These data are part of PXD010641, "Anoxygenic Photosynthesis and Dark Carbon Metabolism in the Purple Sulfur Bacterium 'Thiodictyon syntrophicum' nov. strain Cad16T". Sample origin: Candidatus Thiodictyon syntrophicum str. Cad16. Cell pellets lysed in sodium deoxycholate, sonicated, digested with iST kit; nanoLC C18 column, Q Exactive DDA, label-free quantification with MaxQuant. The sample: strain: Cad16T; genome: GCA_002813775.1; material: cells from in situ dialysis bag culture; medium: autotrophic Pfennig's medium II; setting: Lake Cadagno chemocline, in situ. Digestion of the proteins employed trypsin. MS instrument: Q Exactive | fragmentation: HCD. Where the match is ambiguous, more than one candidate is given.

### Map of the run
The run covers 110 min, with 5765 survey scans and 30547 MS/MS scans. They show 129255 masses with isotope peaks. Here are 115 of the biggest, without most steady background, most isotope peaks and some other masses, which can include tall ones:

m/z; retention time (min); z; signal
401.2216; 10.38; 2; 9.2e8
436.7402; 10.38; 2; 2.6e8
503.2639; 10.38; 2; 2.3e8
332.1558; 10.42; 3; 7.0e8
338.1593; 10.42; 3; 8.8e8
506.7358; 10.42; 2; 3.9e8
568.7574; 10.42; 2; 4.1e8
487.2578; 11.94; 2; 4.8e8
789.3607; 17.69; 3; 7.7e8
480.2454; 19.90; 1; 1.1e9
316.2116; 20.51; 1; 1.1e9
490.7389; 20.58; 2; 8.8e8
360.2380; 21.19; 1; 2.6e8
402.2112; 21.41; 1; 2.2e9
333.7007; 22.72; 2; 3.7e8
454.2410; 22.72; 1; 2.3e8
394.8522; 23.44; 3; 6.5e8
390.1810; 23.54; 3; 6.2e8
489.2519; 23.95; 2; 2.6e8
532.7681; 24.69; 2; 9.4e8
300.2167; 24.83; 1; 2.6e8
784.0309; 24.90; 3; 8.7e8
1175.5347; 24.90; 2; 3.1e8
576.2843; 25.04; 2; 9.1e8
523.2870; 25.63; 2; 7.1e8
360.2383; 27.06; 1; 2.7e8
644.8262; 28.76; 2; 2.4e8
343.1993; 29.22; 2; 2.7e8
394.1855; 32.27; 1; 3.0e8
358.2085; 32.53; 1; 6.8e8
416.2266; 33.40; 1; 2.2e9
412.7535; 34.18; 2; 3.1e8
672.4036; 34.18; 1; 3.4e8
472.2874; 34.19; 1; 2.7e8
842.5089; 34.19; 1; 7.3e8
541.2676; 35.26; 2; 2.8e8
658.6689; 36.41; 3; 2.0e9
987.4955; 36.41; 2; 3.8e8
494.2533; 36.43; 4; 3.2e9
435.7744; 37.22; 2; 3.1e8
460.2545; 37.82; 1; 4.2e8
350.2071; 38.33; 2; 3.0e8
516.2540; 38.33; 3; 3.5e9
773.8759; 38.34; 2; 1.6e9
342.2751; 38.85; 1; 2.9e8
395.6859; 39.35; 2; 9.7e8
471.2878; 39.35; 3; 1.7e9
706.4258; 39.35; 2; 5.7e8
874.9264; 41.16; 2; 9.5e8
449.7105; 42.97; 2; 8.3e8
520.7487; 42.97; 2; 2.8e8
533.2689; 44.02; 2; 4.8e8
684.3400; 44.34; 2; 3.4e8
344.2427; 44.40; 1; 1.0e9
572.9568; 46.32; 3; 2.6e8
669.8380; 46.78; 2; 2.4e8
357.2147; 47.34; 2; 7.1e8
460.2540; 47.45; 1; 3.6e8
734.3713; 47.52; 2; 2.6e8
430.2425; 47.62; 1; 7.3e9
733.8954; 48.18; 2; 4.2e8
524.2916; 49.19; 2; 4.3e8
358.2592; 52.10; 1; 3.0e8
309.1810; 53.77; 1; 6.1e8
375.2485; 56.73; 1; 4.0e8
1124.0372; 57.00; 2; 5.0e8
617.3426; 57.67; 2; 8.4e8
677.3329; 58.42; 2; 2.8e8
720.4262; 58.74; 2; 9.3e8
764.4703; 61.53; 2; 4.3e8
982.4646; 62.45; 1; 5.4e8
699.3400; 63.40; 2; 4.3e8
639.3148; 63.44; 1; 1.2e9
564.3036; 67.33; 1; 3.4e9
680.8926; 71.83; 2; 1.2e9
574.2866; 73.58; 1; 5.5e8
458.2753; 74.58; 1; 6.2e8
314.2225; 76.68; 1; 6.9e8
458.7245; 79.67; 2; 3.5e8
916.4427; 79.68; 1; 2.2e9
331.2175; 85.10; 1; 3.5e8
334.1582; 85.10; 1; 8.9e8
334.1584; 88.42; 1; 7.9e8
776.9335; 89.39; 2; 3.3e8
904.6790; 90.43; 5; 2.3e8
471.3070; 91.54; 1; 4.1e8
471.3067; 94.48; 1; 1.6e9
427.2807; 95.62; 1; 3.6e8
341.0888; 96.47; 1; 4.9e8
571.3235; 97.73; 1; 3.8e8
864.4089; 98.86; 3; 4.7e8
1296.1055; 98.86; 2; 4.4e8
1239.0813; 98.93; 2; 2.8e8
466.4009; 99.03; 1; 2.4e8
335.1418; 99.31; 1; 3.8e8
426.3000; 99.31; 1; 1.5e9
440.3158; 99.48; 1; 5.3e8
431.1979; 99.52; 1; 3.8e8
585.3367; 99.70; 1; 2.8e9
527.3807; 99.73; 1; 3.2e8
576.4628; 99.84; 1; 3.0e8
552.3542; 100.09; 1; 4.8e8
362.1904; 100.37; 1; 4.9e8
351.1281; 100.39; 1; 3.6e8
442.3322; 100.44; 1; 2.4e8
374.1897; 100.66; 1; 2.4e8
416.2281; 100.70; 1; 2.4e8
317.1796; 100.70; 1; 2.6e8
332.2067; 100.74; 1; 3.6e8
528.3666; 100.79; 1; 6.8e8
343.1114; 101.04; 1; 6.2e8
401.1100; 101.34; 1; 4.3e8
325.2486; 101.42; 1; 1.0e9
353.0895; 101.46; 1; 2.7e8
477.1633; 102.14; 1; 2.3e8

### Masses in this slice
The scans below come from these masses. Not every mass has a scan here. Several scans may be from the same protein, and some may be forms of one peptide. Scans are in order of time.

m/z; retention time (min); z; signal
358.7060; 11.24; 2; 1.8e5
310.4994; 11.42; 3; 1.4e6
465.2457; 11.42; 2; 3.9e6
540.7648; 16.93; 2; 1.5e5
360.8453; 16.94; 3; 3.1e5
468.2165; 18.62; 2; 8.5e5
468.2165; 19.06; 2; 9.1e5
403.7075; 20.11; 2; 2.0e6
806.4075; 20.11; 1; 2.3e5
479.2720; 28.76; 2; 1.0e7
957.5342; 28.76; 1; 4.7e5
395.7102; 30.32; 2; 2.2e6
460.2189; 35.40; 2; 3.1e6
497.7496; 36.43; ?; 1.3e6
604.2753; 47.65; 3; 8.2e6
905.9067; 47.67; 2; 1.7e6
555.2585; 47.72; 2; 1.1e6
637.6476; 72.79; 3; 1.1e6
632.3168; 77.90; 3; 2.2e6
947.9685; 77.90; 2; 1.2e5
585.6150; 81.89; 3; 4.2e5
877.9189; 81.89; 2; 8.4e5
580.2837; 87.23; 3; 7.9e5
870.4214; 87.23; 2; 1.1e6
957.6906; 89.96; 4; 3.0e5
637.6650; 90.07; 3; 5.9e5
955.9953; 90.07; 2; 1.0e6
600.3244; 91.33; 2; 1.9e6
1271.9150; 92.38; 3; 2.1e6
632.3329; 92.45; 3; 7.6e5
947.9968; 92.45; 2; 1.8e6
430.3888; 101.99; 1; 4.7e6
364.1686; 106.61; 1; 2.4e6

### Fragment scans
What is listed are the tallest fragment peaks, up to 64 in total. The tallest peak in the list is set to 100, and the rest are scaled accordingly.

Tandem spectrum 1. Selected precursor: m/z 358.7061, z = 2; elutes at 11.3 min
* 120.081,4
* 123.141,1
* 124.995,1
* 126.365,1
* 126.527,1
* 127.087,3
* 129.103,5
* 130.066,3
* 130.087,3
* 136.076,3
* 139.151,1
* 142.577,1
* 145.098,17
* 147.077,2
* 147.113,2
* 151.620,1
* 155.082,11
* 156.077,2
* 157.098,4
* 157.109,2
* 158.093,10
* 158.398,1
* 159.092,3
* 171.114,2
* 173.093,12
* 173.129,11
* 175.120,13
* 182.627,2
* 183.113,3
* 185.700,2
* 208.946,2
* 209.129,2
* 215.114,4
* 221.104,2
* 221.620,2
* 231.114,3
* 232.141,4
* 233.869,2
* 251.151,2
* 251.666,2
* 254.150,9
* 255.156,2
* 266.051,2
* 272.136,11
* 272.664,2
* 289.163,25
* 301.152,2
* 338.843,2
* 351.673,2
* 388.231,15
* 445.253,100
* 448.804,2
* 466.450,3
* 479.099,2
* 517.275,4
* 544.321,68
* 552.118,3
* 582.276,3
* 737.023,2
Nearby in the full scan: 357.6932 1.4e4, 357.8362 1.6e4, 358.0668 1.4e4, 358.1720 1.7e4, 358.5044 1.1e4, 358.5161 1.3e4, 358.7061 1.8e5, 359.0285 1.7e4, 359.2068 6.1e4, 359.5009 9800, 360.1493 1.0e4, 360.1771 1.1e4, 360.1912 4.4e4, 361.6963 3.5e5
Hits: no peptide assigned

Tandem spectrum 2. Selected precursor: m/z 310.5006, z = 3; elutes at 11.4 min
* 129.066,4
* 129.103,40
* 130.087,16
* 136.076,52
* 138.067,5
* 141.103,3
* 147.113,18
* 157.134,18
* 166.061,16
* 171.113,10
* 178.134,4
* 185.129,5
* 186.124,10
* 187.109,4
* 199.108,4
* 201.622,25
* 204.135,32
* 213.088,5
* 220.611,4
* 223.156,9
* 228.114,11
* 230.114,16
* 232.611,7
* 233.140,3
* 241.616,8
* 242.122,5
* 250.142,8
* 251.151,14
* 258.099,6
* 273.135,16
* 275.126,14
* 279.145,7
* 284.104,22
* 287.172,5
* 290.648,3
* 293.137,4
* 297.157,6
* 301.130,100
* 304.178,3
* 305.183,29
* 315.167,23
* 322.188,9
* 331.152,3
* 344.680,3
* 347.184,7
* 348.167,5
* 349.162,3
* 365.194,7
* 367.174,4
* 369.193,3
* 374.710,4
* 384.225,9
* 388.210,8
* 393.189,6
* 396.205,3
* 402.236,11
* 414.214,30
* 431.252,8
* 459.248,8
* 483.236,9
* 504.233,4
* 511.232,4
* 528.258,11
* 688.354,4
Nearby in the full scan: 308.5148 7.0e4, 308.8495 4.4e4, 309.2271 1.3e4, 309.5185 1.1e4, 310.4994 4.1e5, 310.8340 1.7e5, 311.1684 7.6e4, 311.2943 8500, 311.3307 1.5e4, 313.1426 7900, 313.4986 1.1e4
Hits:
1) YHINPTGK: 99%
From: S-adenosylmethionine synthase (metK, A0A2K8UGG9, Candidatus Thiodictyon)
What each peak is: 129.103: y1-H2O, 130.087: y1-NH3, 136.076: imm. Y, 147.113: y1, 171.113: PT-CO internal, 186.124: y2-H2O, 187.109: y2-NH3, 199.108: PT internal, 201.622: y4(2+), 204.135: y2, 223.156: HI-CO internal, 251.151: HI internal, 273.135: a2, 287.172: y3-H2O, 301.130: b2, 305.183: y3, 365.194: HIN internal, 374.710: y7-H2O(2+), 384.225: y4-H2O, 396.205: b3-H2O, 402.236: y4, 414.214: b3, 511.232: b4-NH3, 528.258: b4

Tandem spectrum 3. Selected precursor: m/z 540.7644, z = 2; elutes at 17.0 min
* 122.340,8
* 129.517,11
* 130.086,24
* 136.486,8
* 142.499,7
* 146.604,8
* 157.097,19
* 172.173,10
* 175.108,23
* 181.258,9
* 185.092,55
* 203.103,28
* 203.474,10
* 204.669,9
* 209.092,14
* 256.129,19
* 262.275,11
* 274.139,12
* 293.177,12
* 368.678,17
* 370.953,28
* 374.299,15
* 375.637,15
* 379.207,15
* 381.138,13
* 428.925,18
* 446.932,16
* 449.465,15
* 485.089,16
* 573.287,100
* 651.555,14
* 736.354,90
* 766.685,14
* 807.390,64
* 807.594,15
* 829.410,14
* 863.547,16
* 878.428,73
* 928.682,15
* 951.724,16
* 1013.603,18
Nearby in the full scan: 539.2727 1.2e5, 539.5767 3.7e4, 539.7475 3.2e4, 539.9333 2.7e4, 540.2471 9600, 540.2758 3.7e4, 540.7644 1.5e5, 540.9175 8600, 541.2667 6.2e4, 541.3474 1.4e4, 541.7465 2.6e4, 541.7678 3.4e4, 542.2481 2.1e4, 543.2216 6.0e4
Hits:
1) TTAAYGHFGR: 99%
From: S-adenosylmethionine synthase (metK, A0A2K8UGG9, Candidatus Thiodictyon)
What each peak is: 175.108: a2, 185.092: b2-H2O, 203.103: b2, 256.129: b3-H2O, 274.139: b3, 368.678: y6(2+), 379.207: y3, 573.287: y5, 736.354: y6, 807.390: y7, 878.428: y8

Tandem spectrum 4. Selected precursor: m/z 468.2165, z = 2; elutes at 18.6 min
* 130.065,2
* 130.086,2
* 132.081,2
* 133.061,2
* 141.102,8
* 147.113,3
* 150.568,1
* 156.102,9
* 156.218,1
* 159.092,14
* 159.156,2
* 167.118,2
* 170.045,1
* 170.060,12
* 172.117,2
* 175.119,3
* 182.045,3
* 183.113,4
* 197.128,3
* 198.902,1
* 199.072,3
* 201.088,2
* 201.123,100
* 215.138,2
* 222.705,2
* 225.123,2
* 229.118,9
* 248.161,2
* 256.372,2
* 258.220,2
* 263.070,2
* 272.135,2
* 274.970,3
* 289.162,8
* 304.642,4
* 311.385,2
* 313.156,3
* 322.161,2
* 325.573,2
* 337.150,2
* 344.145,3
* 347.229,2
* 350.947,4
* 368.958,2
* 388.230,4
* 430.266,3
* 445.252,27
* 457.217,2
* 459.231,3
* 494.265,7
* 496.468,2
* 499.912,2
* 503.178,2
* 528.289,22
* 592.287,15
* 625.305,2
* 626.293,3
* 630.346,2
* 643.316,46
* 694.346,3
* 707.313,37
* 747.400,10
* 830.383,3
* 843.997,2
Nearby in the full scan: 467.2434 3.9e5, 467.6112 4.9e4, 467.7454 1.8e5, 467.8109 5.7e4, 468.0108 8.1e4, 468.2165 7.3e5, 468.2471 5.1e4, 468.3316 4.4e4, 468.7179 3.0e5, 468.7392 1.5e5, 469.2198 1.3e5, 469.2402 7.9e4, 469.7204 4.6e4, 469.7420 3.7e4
Hits:
1) DIDM(ox)GVNR: 99%
From: S-adenosylmethionine synthase (metK, A0A2K8UGG9, Candidatus Thiodictyon)
What each peak is: 175.119: y1, 201.123: a2, 229.118: b2, 263.070: DM(ox) internal, 272.135: y2-NH3, 289.162: y2, 344.145: b3, 388.230: y3, 445.252: y4, 528.289: y5-CH4SO, 592.287: y5, 643.316: y6-CH4SO, 707.313: y6

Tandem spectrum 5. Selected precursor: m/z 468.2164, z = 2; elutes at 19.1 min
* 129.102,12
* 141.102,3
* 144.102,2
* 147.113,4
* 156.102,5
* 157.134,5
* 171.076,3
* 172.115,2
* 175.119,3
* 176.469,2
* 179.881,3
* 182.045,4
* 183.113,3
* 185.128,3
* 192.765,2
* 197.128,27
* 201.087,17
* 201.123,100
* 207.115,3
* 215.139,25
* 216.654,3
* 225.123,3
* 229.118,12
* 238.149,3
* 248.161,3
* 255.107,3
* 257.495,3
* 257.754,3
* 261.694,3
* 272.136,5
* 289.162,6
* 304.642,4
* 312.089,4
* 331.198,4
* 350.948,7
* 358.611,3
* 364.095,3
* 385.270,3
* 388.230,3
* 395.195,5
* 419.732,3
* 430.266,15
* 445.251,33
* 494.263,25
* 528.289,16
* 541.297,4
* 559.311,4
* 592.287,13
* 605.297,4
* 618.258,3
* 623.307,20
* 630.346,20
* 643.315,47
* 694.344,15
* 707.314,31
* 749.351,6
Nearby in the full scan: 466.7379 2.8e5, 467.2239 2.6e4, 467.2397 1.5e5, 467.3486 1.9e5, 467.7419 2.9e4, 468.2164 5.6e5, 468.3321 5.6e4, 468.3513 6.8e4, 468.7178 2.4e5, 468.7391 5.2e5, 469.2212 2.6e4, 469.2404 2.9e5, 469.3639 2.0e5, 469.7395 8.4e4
The same precursor as scan 4. The peaks in common include scan 4's b2, y1, y2, y3, y4, y5 and y6.
Hits:
1) DIDM(ox)GVNR: 99%
From: S-adenosylmethionine synthase (metK, A0A2K8UGG9, Candidatus Thiodictyon)
What each peak is: 175.119: y1, 201.123: a2, 229.118: b2, 272.136: y2-NH3, 289.162: y2, 388.230: y3, 445.251: y4, 528.289: y5-CH4SO, 592.287: y5, 643.315: y6-CH4SO, 707.314: y6
Likely interfering peptide: ELAEVM(ox)TK [z=2] - 147.113: y1, 248.161: y2, 395.195: y3, 494.263: y4, 623.307: y5, 694.344: y6

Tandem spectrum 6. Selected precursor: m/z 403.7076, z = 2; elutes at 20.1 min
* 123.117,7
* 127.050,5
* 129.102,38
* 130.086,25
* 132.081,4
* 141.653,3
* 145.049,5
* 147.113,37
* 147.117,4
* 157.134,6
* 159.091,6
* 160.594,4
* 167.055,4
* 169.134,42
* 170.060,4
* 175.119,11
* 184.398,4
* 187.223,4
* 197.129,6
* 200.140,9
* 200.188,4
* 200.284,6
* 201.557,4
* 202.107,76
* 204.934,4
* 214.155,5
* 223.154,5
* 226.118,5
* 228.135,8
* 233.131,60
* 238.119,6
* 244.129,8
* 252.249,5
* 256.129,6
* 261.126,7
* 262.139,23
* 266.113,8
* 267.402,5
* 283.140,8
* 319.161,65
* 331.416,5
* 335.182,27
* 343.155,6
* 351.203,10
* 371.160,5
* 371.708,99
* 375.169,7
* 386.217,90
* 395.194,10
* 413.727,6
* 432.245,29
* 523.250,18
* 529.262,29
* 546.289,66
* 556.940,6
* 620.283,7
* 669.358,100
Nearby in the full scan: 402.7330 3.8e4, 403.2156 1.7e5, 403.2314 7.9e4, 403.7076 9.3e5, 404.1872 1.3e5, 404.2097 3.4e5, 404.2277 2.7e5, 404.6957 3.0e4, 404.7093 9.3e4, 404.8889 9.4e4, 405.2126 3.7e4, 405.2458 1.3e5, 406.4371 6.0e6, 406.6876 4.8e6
Hits:
1) M(ox)LNLGDK: 99%
From: S-adenosylmethionine synthase (metK, A0A2K8UGG9, Candidatus Thiodictyon)
What each peak is: 129.102: y1-H2O, 130.086: y1-NH3, 147.113: y1, 197.129: b2-CH4SO, 233.131: a2, 244.129: y2-H2O, 261.126: b2, 262.139: y2, 319.161: y3, 371.708: p-CH4SO(2+), 375.169: b3, 395.194: p-NH3(2+), 432.245: y4, 529.262: y5-NH3, 546.289: y5

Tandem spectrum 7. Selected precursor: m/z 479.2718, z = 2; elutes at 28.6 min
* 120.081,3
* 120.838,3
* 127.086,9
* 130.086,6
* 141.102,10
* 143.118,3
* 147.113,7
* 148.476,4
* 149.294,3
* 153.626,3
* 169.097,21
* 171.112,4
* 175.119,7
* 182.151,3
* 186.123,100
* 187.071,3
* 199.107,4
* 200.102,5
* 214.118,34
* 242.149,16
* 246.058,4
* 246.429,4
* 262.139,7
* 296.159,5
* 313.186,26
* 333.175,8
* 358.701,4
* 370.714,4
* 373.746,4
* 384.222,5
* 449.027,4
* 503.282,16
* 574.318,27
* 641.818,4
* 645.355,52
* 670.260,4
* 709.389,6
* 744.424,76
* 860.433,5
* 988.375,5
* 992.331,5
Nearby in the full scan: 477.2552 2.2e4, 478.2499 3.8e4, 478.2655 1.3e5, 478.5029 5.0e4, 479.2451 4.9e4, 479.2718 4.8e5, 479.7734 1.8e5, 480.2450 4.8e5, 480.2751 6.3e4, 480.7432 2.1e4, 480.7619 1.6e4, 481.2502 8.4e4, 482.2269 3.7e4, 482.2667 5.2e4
Hits:
1) NVVAAGLADK: 99%
From: S-adenosylmethionine synthase (metK, A0A2K8UGG9, Candidatus Thiodictyon)
What each peak is: 130.086: y1-NH3, 143.118: VA-CO internal, 147.113: y1, 171.112: VA internal, 186.123: a2, 187.071: AD internal, 200.102: AAG internal, 214.118: b2, 242.149: VAA internal, 262.139: y2, 296.159: b3-NH3, 313.186: b3, 333.175: y3, 384.222: b4, 503.282: y5, 574.318: y6, 645.355: y7, 744.424: y8

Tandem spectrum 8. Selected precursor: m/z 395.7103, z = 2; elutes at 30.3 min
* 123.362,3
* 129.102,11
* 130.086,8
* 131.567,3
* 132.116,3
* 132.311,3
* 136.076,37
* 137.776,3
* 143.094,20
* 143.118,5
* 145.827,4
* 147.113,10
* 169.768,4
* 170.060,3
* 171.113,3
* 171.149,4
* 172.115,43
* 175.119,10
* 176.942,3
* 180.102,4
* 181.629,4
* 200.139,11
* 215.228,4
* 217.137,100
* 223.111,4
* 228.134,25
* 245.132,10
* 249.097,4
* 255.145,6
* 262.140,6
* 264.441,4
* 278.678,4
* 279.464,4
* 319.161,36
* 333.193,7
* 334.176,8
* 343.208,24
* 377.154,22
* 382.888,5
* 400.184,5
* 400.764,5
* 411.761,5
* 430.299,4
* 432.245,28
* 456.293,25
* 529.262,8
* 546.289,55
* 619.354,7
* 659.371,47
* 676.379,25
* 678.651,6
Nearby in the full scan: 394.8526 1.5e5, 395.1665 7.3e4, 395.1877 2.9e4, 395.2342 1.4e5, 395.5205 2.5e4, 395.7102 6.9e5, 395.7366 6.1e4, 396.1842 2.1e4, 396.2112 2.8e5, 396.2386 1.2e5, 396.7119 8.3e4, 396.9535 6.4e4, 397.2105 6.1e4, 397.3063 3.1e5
Compared with scan 6, this peptide measures about 15.99 Da lighter. Recurring here: that scan's y1, y2, y3, y4 and y5. Shifted by that mass: scan 6's b2 to 245.132.
Hits:
1) MLNLGDK: 99%
From: S-adenosylmethionine synthase (metK, A0A2K8UGG9, Candidatus Thiodictyon)
What each peak is: 129.102: y1-H2O, 130.086: y1-NH3, 147.113: y1, 200.139: LN-CO internal, 217.137: a2, 228.134: LN internal, 245.132: b2, 262.140: y2, 319.161: y3, 400.184: NLGD internal, 432.245: y4, 529.262: y5-NH3, 546.289: y5, 659.371: y6
Likely interfering peptide: LGYIAPR [z=2] - 171.113: b2, 175.119: y1, 334.176: b3, 343.208: y3, 456.293: y4, 619.354: y5, 676.379: y6

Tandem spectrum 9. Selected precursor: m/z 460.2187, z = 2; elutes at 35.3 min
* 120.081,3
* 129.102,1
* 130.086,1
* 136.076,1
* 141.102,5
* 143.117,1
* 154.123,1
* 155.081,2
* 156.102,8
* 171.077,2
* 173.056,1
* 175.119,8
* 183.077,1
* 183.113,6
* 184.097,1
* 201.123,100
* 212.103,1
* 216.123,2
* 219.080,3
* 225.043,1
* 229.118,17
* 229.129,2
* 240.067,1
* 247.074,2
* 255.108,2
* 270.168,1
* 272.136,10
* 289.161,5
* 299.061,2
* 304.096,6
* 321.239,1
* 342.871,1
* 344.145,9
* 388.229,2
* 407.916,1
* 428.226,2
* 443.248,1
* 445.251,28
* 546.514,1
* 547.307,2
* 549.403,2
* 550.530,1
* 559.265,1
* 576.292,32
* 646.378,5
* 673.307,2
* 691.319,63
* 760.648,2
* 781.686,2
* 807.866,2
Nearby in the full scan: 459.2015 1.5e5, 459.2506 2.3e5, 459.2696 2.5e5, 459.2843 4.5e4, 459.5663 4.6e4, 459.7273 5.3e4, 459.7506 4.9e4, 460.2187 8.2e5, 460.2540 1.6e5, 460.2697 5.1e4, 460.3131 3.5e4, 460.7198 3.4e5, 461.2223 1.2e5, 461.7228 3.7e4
Against scan 5, the neutral mass is about 16.00 Da lighter. Recurring here: scan 5's b2, y1, y2, y3 and y4. Shifted by that mass: that scan's y5 to 576.292, y6 to 691.319.
Hits:
1) DIDMGVNR: 99%
From: S-adenosylmethionine synthase (metK, A0A2K8UGG9, Candidatus Thiodictyon)
What each peak is: 175.119: y1, 201.123: a2, 219.080: DM-CO internal, 229.118: b2, 247.074: DM internal, 272.136: y2-NH3, 289.161: y2, 304.096: DMG internal, 344.145: b3, 388.229: y3, 428.226: y4-NH3, 445.251: y4, 559.265: y5-NH3, 576.292: y5, 673.307: y6-H2O, 691.319: y6

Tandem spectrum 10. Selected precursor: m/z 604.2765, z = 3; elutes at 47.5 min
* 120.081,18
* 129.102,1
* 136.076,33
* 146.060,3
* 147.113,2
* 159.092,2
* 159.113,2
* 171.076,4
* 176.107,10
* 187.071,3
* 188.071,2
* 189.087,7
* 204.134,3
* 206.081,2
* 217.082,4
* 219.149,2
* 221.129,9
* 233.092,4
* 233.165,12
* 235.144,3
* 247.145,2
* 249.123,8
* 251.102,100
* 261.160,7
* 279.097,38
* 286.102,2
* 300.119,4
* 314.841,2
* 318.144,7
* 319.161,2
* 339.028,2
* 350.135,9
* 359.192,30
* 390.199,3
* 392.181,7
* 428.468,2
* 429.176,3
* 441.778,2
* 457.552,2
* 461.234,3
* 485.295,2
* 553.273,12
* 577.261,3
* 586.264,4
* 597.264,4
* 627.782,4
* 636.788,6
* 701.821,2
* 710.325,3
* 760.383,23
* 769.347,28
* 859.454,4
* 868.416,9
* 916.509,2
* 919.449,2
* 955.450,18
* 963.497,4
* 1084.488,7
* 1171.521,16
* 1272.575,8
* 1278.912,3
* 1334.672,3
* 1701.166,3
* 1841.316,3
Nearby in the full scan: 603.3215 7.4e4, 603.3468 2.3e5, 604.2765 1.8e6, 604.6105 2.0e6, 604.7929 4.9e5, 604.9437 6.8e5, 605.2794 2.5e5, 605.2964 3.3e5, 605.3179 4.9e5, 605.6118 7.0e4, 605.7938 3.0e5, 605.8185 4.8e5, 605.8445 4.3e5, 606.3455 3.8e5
Hits:
1) DYIFTSESVSEGHPDK: 99%
From: S-adenosylmethionine synthase (metK, A0A2K8UGG9, Candidatus Thiodictyon)
What each peak is: 120.081: imm. F, 129.102: y1-H2O, 136.076: imm. Y, 147.113: y1, 171.076: TS-H2O internal, 187.071: EG internal, 189.087: TS internal, 217.082: SE internal, 221.129: FT-CO internal, 233.165: IF-CO internal, 249.123: FT internal, 251.102: a2, 261.160: IF internal, 279.097: b2, 359.192: y3, 392.181: b3, 553.273: y5, 577.261: y11-H2O(2+), 586.264: y11(2+), 627.782: y12-H2O(2+), 636.788: y12(2+), 710.325: y13(2+), 769.347: y7, 868.416: y8, 955.450: y9, 1084.488: y10, 1171.521: y11, 1272.575: y12

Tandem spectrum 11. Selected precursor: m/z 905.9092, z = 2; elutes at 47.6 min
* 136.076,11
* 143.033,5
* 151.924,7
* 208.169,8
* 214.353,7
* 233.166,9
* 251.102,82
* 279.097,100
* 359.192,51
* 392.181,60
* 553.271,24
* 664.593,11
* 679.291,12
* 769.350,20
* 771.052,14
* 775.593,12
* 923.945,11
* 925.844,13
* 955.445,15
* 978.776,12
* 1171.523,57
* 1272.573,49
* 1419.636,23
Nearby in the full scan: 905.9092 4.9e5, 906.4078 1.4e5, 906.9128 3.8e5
The same neutral mass as scan 10, at another charge and at about the same time. Shared peaks include that scan's b2, b3, y3, y5, y7, y9, y11 and y12.
Hits:
1) DYIFTSESVSEGHPDK: 99%
From: S-adenosylmethionine synthase (metK, A0A2K8UGG9, Candidatus Thiodictyon)
What each peak is: 136.076: imm. Y, 251.102: a2, 279.097: b2, 359.192: y3, 392.181: b3, 553.271: y5, 769.350: y7, 955.445: y9, 1171.523: y11, 1272.573: y12, 1419.636: y13

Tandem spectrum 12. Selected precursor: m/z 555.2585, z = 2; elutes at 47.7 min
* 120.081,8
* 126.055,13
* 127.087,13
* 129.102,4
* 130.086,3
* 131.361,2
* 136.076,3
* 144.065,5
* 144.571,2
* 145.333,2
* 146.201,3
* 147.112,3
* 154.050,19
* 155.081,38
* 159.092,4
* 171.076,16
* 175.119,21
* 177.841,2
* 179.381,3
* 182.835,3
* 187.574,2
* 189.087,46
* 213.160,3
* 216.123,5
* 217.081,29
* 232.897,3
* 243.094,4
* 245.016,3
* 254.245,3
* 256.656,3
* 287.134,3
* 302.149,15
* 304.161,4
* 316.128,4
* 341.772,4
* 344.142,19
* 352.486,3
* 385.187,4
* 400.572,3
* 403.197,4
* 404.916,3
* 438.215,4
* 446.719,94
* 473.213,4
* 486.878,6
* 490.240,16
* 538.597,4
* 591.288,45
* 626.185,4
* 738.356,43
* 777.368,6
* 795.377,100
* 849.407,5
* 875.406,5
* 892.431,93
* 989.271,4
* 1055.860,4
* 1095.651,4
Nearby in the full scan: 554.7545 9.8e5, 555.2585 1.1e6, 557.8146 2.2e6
Hits:
1) SEPGFTWER at M+1: 99%
From: S-adenosylmethionine synthase (metK, A0A2K8UGG9, Candidatus Thiodictyon)
What each peak is: 120.081: imm. F, 127.087: PG-CO internal, 155.081: PG internal, 159.092: imm. W, 175.119: y1, 189.087: a2, 217.081: b2, 287.134: y2-NH3, 302.149: PGF internal, 304.161: y2, 316.128: WE internal, 403.197: PGFT internal, 446.719: y7(2+), 473.213: y3-NH3, 490.240: y3, 591.288: y4, 738.356: y5, 777.368: y6-H2O, 795.377: y6, 875.406: y7-NH3, 892.431: y7

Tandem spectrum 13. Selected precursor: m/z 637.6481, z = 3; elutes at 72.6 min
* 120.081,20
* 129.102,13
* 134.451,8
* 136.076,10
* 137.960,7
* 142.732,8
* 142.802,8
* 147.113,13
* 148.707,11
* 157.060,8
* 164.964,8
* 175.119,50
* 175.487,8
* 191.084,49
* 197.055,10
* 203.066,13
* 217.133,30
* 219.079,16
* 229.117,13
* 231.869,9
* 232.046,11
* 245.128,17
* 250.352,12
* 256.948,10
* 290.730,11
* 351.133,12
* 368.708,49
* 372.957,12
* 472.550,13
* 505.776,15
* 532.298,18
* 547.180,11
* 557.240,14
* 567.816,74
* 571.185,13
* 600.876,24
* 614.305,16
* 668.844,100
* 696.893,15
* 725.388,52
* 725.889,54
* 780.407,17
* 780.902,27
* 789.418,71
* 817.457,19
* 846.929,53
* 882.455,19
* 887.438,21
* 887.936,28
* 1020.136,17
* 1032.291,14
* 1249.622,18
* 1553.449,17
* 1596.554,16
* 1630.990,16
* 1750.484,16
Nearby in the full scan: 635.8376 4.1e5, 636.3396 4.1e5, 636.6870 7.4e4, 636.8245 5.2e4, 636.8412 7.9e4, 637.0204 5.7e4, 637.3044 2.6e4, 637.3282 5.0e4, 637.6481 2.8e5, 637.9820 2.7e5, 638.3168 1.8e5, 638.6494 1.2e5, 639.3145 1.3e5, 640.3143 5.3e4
Hits:
1) M(ox)ADQISDAVLDEIYRR: 99%
From: S-adenosylmethionine synthase (metK, A0A2K8UGG9, Candidatus Thiodictyon)
What each peak is: 136.076: imm. Y, 175.119: y1, 191.084: a2, 203.066: SD internal, 219.079: b2, 229.117: LD internal, 368.708: y5(2+), 532.298: y8(2+), 557.240: b5-H2O, 567.816: y9(2+), 668.844: y11(2+), 725.388: y12(2+), 725.889: y12(2+) M+1, 780.407: y13-H2O(2+), 780.902: y13-NH3(2+), 789.418: y13(2+), 846.929: y14(2+), 882.455: y15(2+)

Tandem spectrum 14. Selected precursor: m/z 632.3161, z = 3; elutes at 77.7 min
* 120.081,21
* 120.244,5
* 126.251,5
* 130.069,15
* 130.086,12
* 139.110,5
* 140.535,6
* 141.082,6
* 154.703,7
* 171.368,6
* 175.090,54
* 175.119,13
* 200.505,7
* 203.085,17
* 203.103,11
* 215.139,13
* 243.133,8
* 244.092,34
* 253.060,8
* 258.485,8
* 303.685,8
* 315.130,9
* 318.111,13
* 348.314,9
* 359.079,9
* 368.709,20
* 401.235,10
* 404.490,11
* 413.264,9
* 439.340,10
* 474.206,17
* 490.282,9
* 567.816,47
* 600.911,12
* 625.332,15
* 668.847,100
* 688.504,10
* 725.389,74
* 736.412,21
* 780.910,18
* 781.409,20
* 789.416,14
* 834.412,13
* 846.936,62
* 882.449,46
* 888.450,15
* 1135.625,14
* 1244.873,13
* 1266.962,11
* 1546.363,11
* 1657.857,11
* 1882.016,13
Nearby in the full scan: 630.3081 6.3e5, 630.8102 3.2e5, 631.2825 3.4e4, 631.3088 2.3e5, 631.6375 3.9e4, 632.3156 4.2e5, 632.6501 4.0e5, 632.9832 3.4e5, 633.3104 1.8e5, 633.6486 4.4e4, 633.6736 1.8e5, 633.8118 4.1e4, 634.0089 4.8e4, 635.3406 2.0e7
Compared with scan 13, this peptide measures about 16.00 Da lighter. Shared peaks include that scan's y1, y5(2+), y9(2+), y11(2+), y12(2+), y13(2+), y14(2+) and y15(2+). Moved by the same mass: scan 13's b2 to 203.085.
Hits:
1) MADQISDAVLDEIYRR: 99%
From: S-adenosylmethionine synthase (metK, A0A2K8UGG9, Candidatus Thiodictyon)
What each peak is: 175.090: a2, 175.119: y1, 203.085: b2, 215.139: EI-CO internal, 243.133: EI internal, 244.092: DQ internal, 315.130: ADQ internal, 318.111: b3, 368.709: y5(2+), 567.816: y9(2+), 625.332: y10(2+), 668.847: y11(2+), 725.389: y12(2+), 736.412: y5, 780.910: y13-NH3(2+), 781.409: y13-NH3(2+) M+1, 789.416: y13(2+), 834.412: y6-NH3, 846.936: y14(2+), 882.449: y15(2+)

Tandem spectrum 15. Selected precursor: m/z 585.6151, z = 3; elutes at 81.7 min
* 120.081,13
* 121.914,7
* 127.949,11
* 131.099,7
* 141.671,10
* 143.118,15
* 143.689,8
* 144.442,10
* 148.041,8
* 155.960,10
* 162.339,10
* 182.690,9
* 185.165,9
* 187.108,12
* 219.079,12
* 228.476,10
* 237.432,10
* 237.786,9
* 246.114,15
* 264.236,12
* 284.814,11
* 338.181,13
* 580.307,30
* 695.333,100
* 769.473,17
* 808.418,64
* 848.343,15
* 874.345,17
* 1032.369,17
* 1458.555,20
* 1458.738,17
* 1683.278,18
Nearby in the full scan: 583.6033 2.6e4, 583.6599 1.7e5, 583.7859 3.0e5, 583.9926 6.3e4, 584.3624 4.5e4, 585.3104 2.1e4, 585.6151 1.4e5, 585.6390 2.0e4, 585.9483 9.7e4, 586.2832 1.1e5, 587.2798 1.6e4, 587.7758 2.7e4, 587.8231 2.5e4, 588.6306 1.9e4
Hits:
1) M(ox)ADQISDAVLDEIYR: 90%
From: S-adenosylmethionine synthase (metK, A0A2K8UGG9, Candidatus Thiodictyon)
What each peak is: 219.079: b2, 338.181: y2, 580.307: y4, 695.333: y5, 808.418: y6, 848.343: b8

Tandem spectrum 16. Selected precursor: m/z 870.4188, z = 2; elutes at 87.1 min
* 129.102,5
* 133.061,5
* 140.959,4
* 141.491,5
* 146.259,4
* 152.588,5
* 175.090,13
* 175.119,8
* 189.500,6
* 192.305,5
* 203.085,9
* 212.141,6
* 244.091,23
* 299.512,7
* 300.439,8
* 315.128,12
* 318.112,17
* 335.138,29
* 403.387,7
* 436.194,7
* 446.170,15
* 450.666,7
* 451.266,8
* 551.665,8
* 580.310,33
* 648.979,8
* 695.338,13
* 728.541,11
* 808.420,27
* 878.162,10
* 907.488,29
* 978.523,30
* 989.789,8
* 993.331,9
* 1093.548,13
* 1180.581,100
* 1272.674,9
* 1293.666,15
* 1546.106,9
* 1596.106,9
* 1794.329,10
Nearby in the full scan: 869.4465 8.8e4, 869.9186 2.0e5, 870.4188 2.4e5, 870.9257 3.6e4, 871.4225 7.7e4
Hits:
1) MADQISDAVLDEIYR at M+1: 99%
From: S-adenosylmethionine synthase (metK, A0A2K8UGG9, Candidatus Thiodictyon)
What each peak is: 175.090: a2, 175.119: y1, 203.085: b2, 244.091: DQ internal, 315.128: ADQ internal, 318.112: b3, 446.170: b4, 451.266: y3, 580.310: y4, 695.338: y5, 808.420: y6, 907.488: y7, 978.523: y8, 1093.548: y9, 1180.581: y10, 1293.666: y11

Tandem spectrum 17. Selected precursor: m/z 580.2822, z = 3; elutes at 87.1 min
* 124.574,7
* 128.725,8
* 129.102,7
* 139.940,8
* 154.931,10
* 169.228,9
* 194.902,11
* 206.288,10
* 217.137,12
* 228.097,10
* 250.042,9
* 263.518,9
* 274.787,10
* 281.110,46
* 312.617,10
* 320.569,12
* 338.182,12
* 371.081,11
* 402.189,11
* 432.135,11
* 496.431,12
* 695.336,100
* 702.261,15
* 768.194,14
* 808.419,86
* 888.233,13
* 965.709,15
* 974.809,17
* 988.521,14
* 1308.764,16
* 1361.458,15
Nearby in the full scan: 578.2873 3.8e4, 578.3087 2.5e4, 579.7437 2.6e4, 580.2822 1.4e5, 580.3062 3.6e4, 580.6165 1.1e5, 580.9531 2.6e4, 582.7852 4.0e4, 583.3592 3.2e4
Relative to scan 15, this peptide measures about 16.00 Da lighter. Shared peaks include scan 15's y2, y5 and y6.
Hits:
1) MADQISDAVLDEIYR: 60%
From: S-adenosylmethionine synthase (metK, A0A2K8UGG9, Candidatus Thiodictyon), if the peptide is right
What each peak is: 338.182: y2, 695.336: y5, 808.419: y6

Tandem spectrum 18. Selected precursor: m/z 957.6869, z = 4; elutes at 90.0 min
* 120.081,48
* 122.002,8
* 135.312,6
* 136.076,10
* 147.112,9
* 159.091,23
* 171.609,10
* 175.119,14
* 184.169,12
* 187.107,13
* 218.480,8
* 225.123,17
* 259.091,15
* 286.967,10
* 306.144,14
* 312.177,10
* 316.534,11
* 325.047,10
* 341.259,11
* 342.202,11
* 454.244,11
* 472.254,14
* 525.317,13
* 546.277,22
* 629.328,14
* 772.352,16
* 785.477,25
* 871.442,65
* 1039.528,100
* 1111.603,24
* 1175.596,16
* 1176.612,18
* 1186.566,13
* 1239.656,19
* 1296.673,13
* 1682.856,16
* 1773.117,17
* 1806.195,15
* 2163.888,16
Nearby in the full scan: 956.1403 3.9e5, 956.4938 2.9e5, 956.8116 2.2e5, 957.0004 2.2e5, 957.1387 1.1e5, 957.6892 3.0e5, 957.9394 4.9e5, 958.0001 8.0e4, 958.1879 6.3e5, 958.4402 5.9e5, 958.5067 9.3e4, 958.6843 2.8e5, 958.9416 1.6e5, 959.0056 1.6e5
Hits:
1) ETEEAQGAGDQGLMFGYATNETDLLM(ox)PAPIDYAHR: 60%
From: S-adenosylmethionine synthase (metK, A0A2K8UGG9, Candidatus Thiodictyon), if the peptide is right
What each peak is: 120.081: imm. F, 136.076: imm. Y, 175.119: y1, 312.177: y2, 342.202: DLL internal, 546.277: y4, 871.442: y7, 1039.528: y9, 1186.566: y10

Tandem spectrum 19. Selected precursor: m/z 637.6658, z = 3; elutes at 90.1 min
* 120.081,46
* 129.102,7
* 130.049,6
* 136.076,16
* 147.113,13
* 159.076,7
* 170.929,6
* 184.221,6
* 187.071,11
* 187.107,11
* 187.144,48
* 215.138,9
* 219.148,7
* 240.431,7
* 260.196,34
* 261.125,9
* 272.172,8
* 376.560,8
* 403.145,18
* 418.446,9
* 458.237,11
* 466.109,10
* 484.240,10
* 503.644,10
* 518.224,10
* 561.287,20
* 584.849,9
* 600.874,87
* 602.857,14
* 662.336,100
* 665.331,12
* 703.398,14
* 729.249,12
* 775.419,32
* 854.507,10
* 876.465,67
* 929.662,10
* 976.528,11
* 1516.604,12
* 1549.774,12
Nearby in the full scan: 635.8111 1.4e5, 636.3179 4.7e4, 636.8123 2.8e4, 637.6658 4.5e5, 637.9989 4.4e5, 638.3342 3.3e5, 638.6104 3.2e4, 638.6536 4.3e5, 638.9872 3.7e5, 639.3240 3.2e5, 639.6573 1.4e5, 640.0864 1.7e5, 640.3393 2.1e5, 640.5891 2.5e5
Hits:
1) TGFVM(ox)LAGEITLTDADLK: 90%
From: S-adenosylmethionine synthase (metK, A0A2K8UGG9, Candidatus Thiodictyon)
What each peak is: 120.081: imm. F, 129.102: y1-H2O, 147.113: y1, 159.076: b2, 187.071: GE internal, 187.144: IT-CO internal, 215.138: IT internal, 260.196: y2, 261.125: M(ox)L internal, 403.145: TDAD internal, 561.287: y5, 662.336: y6, 665.331: b6, 775.419: y7, 876.465: y8

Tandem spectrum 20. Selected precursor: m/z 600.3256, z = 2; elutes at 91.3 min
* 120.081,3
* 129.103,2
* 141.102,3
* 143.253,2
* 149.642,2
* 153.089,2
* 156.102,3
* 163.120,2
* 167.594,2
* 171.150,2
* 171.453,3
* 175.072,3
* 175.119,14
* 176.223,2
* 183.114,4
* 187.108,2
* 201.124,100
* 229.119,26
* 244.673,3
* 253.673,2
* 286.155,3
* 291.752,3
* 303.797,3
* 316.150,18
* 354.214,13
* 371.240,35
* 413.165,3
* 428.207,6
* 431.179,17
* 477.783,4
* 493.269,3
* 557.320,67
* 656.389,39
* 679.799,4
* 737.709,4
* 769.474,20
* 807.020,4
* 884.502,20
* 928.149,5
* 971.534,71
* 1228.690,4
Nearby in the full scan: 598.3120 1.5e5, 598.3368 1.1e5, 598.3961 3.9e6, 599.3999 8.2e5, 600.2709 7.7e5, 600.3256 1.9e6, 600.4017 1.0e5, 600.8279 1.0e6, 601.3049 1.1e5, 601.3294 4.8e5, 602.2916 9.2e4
Hits:
1) DISDLVWPVR: 99%
From: Lcl C-terminal domain-containing protein (THSYN_27040, A0A2K8UFA1, Candidatus Thiodictyon)
What each peak is: 175.119: y1, 201.124: a2, 229.119: b2, 286.155: VW internal, 316.150: b3, 354.214: y3-NH3, 371.240: y3, 413.165: b4-H2O, 431.179: b4, 557.320: y4, 656.389: y5, 769.474: y6, 884.502: y7, 971.534: y8

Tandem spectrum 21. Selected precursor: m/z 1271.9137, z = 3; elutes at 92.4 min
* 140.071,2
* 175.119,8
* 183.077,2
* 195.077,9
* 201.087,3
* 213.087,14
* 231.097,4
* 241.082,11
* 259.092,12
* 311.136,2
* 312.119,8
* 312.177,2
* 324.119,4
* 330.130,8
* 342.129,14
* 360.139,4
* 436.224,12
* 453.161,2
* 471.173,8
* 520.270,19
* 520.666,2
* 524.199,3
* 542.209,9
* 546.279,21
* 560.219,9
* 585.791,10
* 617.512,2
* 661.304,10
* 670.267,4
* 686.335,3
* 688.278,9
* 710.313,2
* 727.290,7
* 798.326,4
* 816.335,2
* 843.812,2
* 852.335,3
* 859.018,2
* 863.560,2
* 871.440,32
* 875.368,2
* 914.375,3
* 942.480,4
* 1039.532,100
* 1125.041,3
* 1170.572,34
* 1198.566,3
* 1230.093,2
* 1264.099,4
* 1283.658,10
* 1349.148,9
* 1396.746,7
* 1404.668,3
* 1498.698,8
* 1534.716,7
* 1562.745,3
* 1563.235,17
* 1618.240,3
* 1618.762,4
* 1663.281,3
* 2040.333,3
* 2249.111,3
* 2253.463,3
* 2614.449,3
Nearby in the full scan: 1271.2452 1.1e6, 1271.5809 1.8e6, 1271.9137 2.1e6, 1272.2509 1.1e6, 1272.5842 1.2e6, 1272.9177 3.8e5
Hits:
1) ETEEAQGAGDQGLMFGYATN(deam)ETDLLMPAPIDYAHR at M+1: 90%
From: S-adenosylmethionine synthase (metK, A0A2K8UGG9, Candidatus Thiodictyon)
What each peak is: 175.119: y1, 183.077: EA-H2O internal, 201.087: EA internal, 213.087: b2-H2O, 231.097: b2, 241.082: EE-H2O internal, 259.092: EE internal, 312.119: EEA-H2O internal, 312.177: y2, 330.130: EEA internal, 342.129: b3-H2O, 360.139: b3, 436.224: y7(2+), 471.173: b4-H2O, 520.270: y9(2+), 542.209: b5-H2O, 546.279: y4, 560.219: b5, 585.791: y10(2+), 661.304: y5, 670.267: b6-H2O, 688.278: b6, 727.290: b7-H2O, 798.326: b8-H2O, 816.335: b8, 871.440: y7, 942.480: y8, 1039.532: y9, 1125.041: y20(2+), 1170.572: y10, 1198.566: y21(2+), 1264.099: y22(2+), 1283.658: y11, 1349.148: y24(2+), 1396.746: y12, 1404.668: y25-NH3(2+), 1534.716: y28(2+), 1563.235: y29(2+), 1618.240: y30-H2O(2+)

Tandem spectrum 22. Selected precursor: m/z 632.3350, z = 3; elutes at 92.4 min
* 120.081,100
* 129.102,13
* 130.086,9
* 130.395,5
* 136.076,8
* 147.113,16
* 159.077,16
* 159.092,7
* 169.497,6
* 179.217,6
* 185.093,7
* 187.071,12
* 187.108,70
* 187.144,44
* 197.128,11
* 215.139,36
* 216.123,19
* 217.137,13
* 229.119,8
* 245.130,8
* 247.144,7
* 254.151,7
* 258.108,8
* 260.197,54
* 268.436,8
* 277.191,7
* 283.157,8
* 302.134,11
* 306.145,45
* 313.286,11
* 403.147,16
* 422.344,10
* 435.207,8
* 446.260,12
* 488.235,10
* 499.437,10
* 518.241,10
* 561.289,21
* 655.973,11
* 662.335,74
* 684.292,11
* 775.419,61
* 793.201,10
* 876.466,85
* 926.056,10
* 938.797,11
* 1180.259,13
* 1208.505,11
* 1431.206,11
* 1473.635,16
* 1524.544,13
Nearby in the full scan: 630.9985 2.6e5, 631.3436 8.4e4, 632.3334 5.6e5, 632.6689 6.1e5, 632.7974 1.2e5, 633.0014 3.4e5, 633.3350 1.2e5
Relative to scan 19, this peptide measures about 15.99 Da lighter. Recurring here: that scan's b2, y1, y2, y5, y6, y7 and y8.
Hits:
1) TGFVMLAGEITLTDADLK: 99%
From: S-adenosylmethionine synthase (metK, A0A2K8UGG9, Candidatus Thiodictyon)
What each peak is: 120.081: imm. F, 129.102: y1-H2O, 130.086: y1-NH3, 147.113: y1, 159.077: b2, 187.071: GE internal, 187.144: IT-CO internal, 197.128: IT-H2O internal, 215.139: IT internal, 217.137: ML-CO internal, 229.119: DL internal, 245.130: ML internal, 247.144: FV internal, 258.108: AGE internal, 260.197: y2, 306.145: b3, 403.147: TDAD internal, 435.207: GFVM internal, 446.260: y4, 518.241: b5-H2O, 561.289: y5, 662.335: y6, 775.419: y7, 876.466: y8

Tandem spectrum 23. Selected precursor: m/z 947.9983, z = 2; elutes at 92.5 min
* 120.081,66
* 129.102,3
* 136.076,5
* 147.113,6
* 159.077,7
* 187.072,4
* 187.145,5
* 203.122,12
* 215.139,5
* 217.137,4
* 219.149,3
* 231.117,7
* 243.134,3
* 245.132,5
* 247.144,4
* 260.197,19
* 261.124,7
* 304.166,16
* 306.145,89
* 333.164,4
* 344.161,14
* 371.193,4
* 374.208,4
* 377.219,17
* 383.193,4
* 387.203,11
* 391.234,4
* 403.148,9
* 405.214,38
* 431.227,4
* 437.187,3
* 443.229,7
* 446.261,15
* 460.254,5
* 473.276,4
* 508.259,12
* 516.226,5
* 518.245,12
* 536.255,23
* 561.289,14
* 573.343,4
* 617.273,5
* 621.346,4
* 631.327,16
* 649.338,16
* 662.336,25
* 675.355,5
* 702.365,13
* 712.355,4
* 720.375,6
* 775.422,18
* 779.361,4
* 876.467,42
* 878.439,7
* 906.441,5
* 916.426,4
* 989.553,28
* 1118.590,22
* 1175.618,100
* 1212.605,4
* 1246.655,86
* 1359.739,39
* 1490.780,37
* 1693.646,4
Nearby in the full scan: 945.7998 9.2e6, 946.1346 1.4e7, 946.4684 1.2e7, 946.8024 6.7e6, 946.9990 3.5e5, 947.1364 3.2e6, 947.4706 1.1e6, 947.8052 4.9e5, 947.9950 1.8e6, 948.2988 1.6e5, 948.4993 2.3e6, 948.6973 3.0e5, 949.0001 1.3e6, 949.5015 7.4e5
Same neutral mass as scan 22, at another charge and at about the same time. The peaks in common include scan 22's b3, y1, y2, y4, y5, y6, y7 and y8.
Hits:
1) TGFVMLAGEITLTDADLK: 99%
From: S-adenosylmethionine synthase (metK, A0A2K8UGG9, Candidatus Thiodictyon)
What each peak is: 120.081: imm. F, 129.102: y1-H2O, 147.113: y1, 159.077: b2, 187.072: GE internal, 187.145: IT-CO internal, 203.122: VM-CO internal, 215.139: IT internal, 217.137: ML-CO internal, 219.149: FV-CO internal, 231.117: VM internal, 243.134: EI internal, 245.132: ML internal, 247.144: FV internal, 260.197: y2, 304.166: GFV internal, 306.145: b3, 371.193: LAGE internal, 377.219: a4, 387.203: b4-H2O, 403.148: TDAD internal, 405.214: b4, 446.261: y4, 508.259: a5, 518.245: b5-H2O, 536.255: b5, 561.289: y5, 621.346: a6, 631.327: b6-H2O, 649.338: b6, 662.336: y6, 702.365: b7-H2O, 720.375: b7, 775.422: y7, 876.467: y8, 906.441: b9, 989.553: y9, 1118.590: y10, 1175.618: y11, 1246.655: y12, 1359.739: y13, 1490.780: y14

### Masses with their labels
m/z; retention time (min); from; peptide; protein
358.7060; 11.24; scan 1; unassigned; -
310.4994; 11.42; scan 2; YHINPTGK; metK
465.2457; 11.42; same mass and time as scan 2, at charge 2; YHINPTGK; metK
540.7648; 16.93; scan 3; TTAAYGHFGR; metK
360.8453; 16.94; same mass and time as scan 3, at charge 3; TTAAYGHFGR; metK
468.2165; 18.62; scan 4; DIDM(ox)GVNR; metK
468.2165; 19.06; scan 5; DIDM(ox)GVNR; metK
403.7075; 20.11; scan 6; M(ox)LNLGDK; metK
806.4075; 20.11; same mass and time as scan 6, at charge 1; M(ox)LNLGDK; metK
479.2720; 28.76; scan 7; NVVAAGLADK; metK
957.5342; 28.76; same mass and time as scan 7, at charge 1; NVVAAGLADK; metK
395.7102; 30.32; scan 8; MLNLGDK; metK
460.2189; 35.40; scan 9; DIDMGVNR; metK
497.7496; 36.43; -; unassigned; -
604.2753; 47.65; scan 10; DYIFTSESVSEGHPDK; metK
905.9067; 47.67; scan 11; DYIFTSESVSEGHPDK; metK
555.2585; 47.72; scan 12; SEPGFTWER at M+1; metK
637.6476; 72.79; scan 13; M(ox)ADQISDAVLDEIYRR; metK
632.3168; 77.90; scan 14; MADQISDAVLDEIYRR; metK
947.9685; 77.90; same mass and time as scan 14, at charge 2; MADQISDAVLDEIYRR; metK
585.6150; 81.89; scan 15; M(ox)ADQISDAVLDEIYR; metK
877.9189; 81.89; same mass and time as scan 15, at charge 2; M(ox)ADQISDAVLDEIYR; metK
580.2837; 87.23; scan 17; MADQISDAVLDEIYR (uncertain); metK, if the peptide is right
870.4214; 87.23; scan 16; MADQISDAVLDEIYR at M+1; metK
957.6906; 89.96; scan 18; ETEEAQGAGDQGLMFGYATNETDLLM(ox)PAPIDYAHR (uncertain); metK, if the peptide is right
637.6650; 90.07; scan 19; TGFVM(ox)LAGEITLTDADLK; metK
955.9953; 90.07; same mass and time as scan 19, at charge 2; TGFVM(ox)LAGEITLTDADLK; metK
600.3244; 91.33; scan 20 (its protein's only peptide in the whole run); DISDLVWPVR; Lcl C-terminal domain-containing protein (A0A2K8UFA1) (rests on one peptide)
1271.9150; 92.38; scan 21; ETEEAQGAGDQGLMFGYATN(deam)ETDLLMPAPIDYAHR at M+1; metK
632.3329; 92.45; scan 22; TGFVMLAGEITLTDADLK; metK
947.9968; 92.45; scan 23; TGFVMLAGEITLTDADLK; metK
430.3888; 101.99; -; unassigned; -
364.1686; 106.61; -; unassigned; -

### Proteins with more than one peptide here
- Scans 2, 3, 4, 5, 6, 7, 8, 9, 10, 11, 12, 13, 14, 15, 16, 19, 21, 22 and 23: 11 peptides of S-adenosylmethionine synthase (metK, A0A2K8UGG9, Candidatus Thiodictyon). These scans cover residues 4-35, 52-69, 109-151, 231-238, 293-302, 352-358 and 365-383 of its 396 residues. Scans 17 and 18 may belong here too.